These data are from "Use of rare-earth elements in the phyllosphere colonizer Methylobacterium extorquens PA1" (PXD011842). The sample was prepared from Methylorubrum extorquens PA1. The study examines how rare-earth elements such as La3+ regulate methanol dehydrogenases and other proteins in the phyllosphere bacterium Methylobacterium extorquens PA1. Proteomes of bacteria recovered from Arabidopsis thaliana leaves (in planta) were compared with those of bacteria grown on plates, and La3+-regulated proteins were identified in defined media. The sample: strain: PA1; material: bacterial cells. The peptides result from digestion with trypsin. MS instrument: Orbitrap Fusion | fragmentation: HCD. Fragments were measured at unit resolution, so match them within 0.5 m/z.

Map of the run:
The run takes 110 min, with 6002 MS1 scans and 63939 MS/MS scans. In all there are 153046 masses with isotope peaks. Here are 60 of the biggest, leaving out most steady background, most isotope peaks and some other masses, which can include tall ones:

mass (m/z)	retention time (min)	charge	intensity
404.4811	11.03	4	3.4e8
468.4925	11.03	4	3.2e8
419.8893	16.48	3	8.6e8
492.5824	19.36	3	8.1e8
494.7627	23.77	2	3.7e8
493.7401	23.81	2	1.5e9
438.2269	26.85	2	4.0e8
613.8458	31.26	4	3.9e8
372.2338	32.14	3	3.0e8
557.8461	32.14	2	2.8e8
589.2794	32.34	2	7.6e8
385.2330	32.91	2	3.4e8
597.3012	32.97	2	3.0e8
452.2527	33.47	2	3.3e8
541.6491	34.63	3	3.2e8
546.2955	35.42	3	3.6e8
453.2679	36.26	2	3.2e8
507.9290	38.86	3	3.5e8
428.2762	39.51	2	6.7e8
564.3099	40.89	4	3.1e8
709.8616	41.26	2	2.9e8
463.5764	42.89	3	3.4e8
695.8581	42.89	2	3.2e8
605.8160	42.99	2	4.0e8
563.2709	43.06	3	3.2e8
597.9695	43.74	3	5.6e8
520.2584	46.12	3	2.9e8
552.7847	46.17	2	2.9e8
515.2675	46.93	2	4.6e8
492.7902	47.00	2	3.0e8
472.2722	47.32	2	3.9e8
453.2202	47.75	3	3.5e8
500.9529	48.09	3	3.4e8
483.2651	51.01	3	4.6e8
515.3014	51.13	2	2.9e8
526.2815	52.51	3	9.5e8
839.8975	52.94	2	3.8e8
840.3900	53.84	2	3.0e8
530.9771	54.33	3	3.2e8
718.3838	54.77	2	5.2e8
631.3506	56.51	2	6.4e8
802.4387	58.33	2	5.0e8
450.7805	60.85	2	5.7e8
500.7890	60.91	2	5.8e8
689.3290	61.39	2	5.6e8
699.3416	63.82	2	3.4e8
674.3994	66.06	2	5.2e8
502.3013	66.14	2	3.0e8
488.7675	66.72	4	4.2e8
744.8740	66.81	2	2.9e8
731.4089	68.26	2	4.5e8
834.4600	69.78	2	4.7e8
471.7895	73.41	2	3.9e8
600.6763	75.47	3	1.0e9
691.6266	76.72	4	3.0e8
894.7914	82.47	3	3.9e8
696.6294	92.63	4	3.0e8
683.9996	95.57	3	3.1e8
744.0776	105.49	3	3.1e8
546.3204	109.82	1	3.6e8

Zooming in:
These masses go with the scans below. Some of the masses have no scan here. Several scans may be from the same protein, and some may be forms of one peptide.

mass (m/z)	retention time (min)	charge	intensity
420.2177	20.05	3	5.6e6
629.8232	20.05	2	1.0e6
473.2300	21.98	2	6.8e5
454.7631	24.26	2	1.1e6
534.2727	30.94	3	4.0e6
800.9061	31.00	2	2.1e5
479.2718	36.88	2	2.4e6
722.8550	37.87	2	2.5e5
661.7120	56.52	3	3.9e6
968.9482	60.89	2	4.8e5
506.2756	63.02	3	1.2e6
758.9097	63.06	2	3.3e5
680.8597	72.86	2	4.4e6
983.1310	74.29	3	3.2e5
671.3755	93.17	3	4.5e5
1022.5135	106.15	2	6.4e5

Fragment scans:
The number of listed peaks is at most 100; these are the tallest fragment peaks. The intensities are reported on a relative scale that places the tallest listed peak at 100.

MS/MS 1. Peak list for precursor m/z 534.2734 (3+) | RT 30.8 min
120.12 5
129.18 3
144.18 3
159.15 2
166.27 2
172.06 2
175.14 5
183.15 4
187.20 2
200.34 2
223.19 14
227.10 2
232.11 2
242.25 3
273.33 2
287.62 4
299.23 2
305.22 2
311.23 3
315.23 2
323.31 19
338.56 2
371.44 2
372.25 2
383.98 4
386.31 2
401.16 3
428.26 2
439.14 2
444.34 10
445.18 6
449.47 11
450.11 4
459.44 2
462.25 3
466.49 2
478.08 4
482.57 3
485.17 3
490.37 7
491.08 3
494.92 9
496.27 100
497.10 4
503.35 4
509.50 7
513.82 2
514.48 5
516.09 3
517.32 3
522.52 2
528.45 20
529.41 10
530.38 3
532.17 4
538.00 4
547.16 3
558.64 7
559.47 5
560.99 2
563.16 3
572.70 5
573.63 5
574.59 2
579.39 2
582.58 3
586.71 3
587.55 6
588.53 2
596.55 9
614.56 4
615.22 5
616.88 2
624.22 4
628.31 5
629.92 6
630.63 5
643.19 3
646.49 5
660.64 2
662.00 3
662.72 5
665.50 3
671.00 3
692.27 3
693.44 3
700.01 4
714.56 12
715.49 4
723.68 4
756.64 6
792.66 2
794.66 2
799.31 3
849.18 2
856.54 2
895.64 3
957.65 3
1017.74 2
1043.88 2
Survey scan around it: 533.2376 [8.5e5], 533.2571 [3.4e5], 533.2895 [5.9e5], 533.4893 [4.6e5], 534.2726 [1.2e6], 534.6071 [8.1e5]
Candidate sequences:
1. DARIEELEAENRR [confident, 99%]
Labelled peaks:
y12+++ 496.27
precursor-H2O+++ 528.45
y5++ 323.31
y3++ 223.19
y7++ 444.34
y1+ 175.14

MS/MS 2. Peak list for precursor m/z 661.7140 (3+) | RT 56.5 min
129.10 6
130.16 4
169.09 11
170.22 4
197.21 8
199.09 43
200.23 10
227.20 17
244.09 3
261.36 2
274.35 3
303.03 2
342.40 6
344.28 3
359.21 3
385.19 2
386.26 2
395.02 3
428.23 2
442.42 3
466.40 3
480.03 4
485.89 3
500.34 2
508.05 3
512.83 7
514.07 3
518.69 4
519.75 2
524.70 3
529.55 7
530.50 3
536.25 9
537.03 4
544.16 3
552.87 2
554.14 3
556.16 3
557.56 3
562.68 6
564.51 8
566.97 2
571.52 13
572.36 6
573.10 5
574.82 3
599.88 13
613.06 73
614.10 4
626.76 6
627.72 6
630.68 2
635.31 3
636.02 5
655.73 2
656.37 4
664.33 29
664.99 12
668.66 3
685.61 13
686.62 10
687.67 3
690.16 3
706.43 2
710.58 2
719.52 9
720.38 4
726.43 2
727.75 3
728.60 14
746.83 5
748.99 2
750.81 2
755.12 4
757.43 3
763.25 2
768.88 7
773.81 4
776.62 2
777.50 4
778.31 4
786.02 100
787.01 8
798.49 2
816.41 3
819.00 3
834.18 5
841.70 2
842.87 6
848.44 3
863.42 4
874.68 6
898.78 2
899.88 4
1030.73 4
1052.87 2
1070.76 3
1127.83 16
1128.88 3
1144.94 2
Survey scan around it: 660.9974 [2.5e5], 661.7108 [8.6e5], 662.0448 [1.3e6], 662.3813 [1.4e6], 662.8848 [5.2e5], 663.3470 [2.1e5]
Candidate sequences: unidentified

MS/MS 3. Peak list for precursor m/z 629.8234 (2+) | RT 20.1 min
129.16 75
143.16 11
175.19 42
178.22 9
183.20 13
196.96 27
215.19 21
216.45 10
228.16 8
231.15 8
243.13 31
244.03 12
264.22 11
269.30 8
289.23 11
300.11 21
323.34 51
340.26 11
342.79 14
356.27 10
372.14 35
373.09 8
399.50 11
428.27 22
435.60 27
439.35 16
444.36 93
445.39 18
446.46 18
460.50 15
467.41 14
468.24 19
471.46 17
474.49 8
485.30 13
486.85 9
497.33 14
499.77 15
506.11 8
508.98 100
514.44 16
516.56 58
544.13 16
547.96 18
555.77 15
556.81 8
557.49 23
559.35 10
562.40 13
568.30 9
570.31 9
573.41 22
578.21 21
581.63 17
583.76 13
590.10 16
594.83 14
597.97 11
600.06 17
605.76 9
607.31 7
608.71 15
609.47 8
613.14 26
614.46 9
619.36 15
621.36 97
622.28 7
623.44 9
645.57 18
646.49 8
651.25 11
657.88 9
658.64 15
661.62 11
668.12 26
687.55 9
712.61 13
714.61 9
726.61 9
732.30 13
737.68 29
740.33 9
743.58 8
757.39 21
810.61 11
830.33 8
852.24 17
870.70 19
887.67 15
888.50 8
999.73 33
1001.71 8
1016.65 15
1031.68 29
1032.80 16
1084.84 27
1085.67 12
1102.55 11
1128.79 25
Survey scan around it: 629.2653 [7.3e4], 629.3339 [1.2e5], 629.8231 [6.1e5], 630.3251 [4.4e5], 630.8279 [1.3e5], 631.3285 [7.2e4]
Compared with scan 1, the neutral mass is about 342.17 Da lighter. The peaks in common include that scan's y1+, y5++ and y7++.
Candidate sequences:
1. IEELEAENRR [confident, 99%]
Labelled peaks:
y8++ 508.98
y7++ 444.36
y5++ 323.34
y1+ 175.19
b3+ 372.14
b2+ 243.13
y3-NH3+ 428.27
y9++ 573.41
a2+ 215.19
y8+ 1016.65
y7+ 887.67
b4-H2O+ 467.41
b4+ 485.30
b5+ 614.46
y7+ 13C 888.50
b3+ 13C 373.09

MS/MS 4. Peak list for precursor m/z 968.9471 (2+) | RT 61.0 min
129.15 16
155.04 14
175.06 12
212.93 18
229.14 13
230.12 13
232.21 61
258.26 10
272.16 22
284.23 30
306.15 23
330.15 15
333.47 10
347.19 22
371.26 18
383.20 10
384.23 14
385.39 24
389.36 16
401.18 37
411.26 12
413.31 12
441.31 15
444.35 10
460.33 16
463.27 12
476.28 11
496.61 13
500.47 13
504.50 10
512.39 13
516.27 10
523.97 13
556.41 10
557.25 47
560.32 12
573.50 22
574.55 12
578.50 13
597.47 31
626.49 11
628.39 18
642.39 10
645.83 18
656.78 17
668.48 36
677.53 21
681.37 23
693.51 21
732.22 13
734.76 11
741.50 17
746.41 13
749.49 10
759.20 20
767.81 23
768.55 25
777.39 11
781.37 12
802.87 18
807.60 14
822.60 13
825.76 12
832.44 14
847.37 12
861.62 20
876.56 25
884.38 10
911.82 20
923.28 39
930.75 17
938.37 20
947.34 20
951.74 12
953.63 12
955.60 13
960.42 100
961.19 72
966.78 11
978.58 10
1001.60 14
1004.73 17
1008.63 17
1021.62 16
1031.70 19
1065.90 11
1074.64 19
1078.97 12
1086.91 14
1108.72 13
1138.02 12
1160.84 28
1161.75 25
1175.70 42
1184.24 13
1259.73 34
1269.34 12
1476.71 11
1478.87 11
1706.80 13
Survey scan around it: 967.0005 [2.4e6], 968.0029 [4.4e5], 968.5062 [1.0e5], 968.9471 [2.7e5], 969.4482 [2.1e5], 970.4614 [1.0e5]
Candidate sequences:
1. SAETSDSVETYVAHLDGR [confident, 99%]
Labelled peaks:
precursor-H2O++ 960.42
y2+ 232.21
y6+ 668.48
y11+ 1259.73
y5+ 597.47
y3+ 347.19
y9+ 1031.70
b4-H2O+ 371.26
b4+ 389.36
y4+ 460.33
b5+ 476.28
b8+ 777.39
a8+ or y7-H2O+ 749.49

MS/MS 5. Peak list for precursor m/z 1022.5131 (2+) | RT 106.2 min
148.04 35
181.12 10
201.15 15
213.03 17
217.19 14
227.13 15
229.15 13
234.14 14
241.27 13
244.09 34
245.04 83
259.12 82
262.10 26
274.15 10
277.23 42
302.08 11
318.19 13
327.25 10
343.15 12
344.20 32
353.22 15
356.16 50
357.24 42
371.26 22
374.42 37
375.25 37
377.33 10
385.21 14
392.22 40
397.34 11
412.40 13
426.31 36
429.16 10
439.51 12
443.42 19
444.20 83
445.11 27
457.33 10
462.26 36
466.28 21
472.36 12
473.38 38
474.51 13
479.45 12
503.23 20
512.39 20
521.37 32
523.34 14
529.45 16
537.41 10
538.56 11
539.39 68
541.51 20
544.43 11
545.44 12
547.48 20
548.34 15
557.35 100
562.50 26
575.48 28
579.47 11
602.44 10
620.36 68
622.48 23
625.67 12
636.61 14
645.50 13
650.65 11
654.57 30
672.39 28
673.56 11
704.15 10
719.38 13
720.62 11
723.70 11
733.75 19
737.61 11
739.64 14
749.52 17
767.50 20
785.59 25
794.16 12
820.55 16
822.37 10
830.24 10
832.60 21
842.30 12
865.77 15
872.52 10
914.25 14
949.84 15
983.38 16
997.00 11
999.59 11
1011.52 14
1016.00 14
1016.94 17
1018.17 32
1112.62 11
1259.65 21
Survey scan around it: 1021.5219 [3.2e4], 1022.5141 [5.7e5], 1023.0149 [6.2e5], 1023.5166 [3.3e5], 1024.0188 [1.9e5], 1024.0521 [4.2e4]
Candidate sequences:
1. C(cam)TISLPLPTQITVVEDEE [confident, 99%]
Labelled peaks:
b5-H2O+ 557.35
b4-H2O+ 444.20
y5+ 620.36
y2+ 277.23
y3+ 392.22
b3+ 375.25
b4+ 462.26
y1+ 148.04
b2-H2O+ 244.09
y4+ 521.37
b6+ 672.39
b5+ 575.48
b4-H2O+ 13C 445.11
b2+ 262.10
b7+ 785.59
y11+ 1259.65
b7-H2O+ 767.50
y4-H2O+ 503.23
y7+ 820.55
a2+ 234.14
y6+ 719.38
b6+ 13C 673.56

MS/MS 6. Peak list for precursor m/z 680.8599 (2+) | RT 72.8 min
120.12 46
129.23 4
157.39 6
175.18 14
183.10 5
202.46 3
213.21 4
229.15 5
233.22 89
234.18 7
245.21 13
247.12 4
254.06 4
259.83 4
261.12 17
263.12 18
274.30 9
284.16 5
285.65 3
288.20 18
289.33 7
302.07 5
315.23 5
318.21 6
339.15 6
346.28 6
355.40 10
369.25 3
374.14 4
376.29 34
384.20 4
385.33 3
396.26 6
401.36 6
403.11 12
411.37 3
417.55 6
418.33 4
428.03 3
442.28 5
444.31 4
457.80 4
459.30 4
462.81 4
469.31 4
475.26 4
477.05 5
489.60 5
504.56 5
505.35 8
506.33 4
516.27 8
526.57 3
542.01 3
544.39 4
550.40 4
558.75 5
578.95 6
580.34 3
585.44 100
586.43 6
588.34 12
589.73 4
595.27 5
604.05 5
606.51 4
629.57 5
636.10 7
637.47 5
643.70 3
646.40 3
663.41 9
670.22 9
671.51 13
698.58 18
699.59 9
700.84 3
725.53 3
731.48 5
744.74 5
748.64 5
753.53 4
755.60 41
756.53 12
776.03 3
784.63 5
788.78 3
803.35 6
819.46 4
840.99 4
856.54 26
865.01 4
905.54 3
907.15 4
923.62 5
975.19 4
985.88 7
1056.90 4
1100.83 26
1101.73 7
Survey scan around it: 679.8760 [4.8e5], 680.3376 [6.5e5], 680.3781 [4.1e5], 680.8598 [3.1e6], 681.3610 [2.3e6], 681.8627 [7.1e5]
Candidate sequences:
1. FLDETGLPAELR [confident, 99%]
Labelled peaks:
y5+ 585.44
a2+ 233.22
y7+ 755.60
b3+ 376.29
y8+ 856.54
y10+ 1100.83
y6+ 698.58
y2+ 288.20
b2+ 261.12
y1+ 175.18
b5-H2O+ 588.34
y7+ 13C 756.53
y6+ 13C 699.59
b6+ 663.41
b4+ 505.35
y10+ 13C 1101.73
y5+ 13C 586.43
b5+ 606.51

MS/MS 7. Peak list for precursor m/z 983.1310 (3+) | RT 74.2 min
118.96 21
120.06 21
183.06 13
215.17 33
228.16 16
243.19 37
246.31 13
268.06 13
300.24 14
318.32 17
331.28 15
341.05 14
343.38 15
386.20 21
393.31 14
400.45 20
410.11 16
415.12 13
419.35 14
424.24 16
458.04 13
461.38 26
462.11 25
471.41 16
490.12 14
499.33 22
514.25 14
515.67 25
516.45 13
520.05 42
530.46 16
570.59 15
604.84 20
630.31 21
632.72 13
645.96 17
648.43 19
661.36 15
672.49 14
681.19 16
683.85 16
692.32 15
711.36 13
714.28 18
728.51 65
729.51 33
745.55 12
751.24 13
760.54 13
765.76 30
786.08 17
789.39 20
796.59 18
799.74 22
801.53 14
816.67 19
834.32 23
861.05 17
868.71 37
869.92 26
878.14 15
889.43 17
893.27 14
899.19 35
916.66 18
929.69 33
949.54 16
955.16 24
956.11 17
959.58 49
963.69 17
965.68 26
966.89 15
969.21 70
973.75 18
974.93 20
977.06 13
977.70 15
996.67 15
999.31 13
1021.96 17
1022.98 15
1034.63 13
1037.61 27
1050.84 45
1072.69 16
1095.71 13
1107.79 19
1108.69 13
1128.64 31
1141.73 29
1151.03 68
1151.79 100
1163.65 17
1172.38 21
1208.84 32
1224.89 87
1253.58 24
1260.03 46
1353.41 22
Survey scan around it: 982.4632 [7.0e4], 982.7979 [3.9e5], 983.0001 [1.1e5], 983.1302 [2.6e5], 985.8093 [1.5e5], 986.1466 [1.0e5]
Candidate sequences: no peptide assigned

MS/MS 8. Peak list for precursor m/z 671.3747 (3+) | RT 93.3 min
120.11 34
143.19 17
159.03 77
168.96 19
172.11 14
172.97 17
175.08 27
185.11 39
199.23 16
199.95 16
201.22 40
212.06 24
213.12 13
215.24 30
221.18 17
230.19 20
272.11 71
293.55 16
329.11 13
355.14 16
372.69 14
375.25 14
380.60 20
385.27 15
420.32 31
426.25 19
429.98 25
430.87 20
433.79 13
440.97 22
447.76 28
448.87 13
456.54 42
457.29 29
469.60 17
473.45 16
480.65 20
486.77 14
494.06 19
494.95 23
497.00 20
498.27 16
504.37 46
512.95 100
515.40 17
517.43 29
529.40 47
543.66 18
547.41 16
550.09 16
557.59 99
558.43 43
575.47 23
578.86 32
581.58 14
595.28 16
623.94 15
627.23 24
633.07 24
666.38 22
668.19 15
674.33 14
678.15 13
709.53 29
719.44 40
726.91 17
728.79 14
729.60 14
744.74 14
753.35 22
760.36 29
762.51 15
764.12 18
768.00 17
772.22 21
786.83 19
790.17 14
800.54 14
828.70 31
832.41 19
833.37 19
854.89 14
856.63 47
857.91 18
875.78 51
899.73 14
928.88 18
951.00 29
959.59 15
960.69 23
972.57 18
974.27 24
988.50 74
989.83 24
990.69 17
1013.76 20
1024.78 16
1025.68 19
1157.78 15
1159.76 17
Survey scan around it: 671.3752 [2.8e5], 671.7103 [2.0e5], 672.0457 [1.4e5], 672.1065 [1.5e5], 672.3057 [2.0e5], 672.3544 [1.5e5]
Candidate sequences:
1. LSANRFDALPAWLTALPR [confident, 98%]
Labelled peaks:
y9++ 512.95
y5+ 557.59
imm. W 159.03
b9+ 988.50
y2+ or b3+ 272.11
b8+ 875.78
y7+ 856.63
y5+ 13C 558.43
y4+ 456.54
b13-H2O++ 719.44
b2+ 201.22
imm. F 120.11
b11++ 578.86
y1+ 175.08
b9++ 494.95
b10++ 543.66
y9+ 1024.78
y3+ 385.27
b13++ 728.79

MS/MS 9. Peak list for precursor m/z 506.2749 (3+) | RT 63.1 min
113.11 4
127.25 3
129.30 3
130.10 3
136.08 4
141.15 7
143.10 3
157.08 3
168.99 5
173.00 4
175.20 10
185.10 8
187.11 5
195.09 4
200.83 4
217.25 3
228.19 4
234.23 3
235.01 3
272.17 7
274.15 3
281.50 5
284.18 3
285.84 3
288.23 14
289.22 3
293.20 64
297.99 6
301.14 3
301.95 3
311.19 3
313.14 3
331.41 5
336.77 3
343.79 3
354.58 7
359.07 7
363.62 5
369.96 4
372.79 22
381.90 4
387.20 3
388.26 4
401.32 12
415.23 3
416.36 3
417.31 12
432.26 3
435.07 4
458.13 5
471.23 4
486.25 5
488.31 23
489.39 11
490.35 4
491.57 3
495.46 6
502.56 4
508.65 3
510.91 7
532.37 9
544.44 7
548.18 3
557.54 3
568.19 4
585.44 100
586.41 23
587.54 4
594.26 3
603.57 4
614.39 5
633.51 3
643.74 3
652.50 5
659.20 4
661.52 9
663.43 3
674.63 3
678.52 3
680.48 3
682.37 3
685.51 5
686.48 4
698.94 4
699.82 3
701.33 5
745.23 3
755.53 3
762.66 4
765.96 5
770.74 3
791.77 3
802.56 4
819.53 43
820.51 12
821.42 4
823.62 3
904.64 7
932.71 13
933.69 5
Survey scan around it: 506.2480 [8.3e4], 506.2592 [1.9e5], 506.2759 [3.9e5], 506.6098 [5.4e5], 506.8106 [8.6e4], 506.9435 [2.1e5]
Compared with scan 6, this peptide measures about 156.10 Da heavier. The peaks in common include that scan's y1+, y2+, y5+ and y7+. Shifted by that mass: scan 6's b3+ to 532.37 (b4+ here), b4+ to 661.52 (b5+ here), b6+ to 819.53 (b7+ here).
Candidate sequences:
1. RFLDETGLPAELR [confident, 99%]
Labelled peaks:
y5+ 585.44
y5++ 293.20
b7+ 819.53
y4+ 488.31
y5+ 13C 586.41
b6-H2O++ 372.79
y2+ 288.23
b8+ 932.71
b7+ 13C 820.51
y3+ or b3+ 417.31
b7-H2O++ 401.32
y1+ 175.20
b4+ 532.37
b5+ 661.52
b8+ 13C 933.69
y7+ 755.53

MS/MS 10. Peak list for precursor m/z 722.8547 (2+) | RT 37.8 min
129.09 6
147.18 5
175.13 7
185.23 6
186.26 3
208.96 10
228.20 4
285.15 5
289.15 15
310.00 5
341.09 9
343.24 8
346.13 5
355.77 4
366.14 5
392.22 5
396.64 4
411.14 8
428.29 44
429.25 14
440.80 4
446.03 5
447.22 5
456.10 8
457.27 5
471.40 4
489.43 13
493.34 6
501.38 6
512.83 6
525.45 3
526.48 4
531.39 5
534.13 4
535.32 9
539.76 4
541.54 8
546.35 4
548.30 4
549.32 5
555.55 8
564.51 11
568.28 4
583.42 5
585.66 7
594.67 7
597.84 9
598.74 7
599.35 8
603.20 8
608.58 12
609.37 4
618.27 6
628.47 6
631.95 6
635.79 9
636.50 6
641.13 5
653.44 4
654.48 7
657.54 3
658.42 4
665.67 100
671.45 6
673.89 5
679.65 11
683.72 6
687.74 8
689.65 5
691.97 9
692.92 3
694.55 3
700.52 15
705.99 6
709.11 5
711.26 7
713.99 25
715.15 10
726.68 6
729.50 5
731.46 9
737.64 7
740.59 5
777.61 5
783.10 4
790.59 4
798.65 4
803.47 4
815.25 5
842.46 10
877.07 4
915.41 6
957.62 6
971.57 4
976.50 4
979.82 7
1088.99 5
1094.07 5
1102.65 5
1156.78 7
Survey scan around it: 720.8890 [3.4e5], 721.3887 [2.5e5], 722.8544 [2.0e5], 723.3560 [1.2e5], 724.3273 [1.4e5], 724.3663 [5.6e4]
Candidate sequences:
1. DARIEELEAENR [confident, 99%]
Labelled peaks:
y11++ 665.67
a4+ 428.29
precursor-H2O++ 713.99
y2+ 289.15
y4+ 489.43
y7-H2O+ 842.46
b11++ 635.79
y6+ 731.46
b4+ 456.10
b3+ 343.24
y1+ 175.13
y5+ 618.27
y9+ 1102.65
b5-NH3+ 568.28
y8-H2O+ 971.57

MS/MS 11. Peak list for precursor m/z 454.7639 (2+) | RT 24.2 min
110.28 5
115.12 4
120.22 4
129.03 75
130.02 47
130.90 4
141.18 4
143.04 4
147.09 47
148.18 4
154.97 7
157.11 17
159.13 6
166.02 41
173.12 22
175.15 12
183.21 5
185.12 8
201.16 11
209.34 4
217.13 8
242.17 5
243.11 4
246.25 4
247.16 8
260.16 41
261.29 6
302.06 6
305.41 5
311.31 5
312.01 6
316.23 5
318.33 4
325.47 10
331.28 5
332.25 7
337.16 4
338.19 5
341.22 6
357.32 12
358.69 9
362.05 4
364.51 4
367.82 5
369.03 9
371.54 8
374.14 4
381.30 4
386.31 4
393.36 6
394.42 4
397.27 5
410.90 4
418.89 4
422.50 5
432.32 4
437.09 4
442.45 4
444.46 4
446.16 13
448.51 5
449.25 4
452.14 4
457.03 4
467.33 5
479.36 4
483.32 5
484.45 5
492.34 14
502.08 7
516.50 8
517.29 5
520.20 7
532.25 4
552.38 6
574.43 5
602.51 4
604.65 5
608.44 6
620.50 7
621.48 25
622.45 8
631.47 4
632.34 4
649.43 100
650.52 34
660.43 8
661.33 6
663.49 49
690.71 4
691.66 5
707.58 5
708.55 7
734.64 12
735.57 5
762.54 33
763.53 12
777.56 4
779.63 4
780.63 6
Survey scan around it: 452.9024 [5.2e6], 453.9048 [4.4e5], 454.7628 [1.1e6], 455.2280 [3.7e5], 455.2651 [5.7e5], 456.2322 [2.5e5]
Candidate sequences:
1. SLRYELK [confident, 99%]
Labelled peaks:
b5+ 649.43
y1-H2O+ 129.03
y1+ 147.09
y2+ 260.16
b5+ 13C 650.52
b6+ 762.54
a5+ 621.48
a2+ 173.12
a4+ 492.34
b3+ 357.32
b6+ 13C 763.53
b2+ 201.16
b5++ 325.47
y5+ 708.55
y4+ 552.38
b2-H2O+ 183.21
b5-H2O+ 631.47

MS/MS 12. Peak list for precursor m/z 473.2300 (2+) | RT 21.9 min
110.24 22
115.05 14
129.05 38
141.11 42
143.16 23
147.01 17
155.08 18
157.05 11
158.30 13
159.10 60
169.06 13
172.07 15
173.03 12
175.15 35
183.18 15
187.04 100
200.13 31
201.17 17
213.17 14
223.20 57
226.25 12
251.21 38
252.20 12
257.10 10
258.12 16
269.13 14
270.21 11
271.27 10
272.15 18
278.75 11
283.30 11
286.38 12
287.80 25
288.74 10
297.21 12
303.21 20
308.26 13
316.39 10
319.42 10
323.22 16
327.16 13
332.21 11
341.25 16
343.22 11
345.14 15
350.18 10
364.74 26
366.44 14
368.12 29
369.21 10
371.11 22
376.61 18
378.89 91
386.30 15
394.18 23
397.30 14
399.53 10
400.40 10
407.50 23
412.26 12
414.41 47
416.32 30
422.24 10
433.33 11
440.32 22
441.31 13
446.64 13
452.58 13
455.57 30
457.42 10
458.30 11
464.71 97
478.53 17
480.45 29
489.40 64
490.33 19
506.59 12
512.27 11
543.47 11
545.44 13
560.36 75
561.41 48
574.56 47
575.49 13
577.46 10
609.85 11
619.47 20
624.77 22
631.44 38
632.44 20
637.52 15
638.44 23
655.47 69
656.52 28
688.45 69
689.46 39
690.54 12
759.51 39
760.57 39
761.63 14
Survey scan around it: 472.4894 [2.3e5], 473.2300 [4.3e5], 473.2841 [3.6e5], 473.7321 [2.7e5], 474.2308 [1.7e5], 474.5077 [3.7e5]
Candidate sequences:
1. GEAGAAWQR [confident, 99%]
Labelled peaks:
b2+ 187.04
y4+ 560.36
y6+ 688.45
y3+ 489.40
y6+ 13C 689.46
y7+ 759.51
y5+ 631.44
y1+ 175.15
y2+ 303.21
y5+ 13C 632.44
y3+ 13C 490.33
b3+ 258.12
b5+ 386.30
b2-H2O+ 169.06
b4-H2O+ 297.21

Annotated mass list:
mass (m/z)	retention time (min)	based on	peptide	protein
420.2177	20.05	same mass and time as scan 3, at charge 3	IEELEAENRR	histidine kinase (A0A2N9AQJ6)
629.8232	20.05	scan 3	IEELEAENRR	histidine kinase (A0A2N9AQJ6)
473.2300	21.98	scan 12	GEAGAAWQR	Protein kinase domain-containing protein (A0A2N9APP8)
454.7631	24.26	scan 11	SLRYELK	histidine kinase (A0A2N9AQJ6)
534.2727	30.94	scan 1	DARIEELEAENRR	histidine kinase (A0A2N9AQJ6)
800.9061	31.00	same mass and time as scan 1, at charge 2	DARIEELEAENRR	histidine kinase (A0A2N9AQJ6)
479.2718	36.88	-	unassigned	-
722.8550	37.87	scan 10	DARIEELEAENR	histidine kinase (A0A2N9AQJ6)
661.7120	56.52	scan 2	unassigned	-
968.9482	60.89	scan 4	SAETSDSVETYVAHLDGR	histidine kinase (A0A2N9AQJ6)
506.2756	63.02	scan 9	RFLDETGLPAELR	histidine kinase (A0A2N9AQJ6)
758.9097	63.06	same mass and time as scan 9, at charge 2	RFLDETGLPAELR	histidine kinase (A0A2N9AQJ6)
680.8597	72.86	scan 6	FLDETGLPAELR	histidine kinase (A0A2N9AQJ6)
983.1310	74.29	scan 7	unassigned	-
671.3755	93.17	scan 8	LSANRFDALPAWLTALPR	Protein kinase domain-containing protein (A0A2N9APP8)
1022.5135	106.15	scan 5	C(cam)TISLPLPTQITVVEDEE	histidine kinase (A0A2N9AQJ6)

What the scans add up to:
- Scans 1, 3, 4, 5, 6, 9, 10 and 11: 8 peptides of histidine kinase (TK0001_3029, A0A2N9AQJ6, Methylorubrum extorquens). These scans cover residues 7-19, 22-34, 51-68, 197-203 and 217-234 of its 234 residues.
- Scans 8 and 12: 2 peptides of Protein kinase domain-containing protein (TK0001_2677, A0A2N9APP8, Methylorubrum extorquens). These scans cover residues 162-179 and 372-380 of its 444 residues.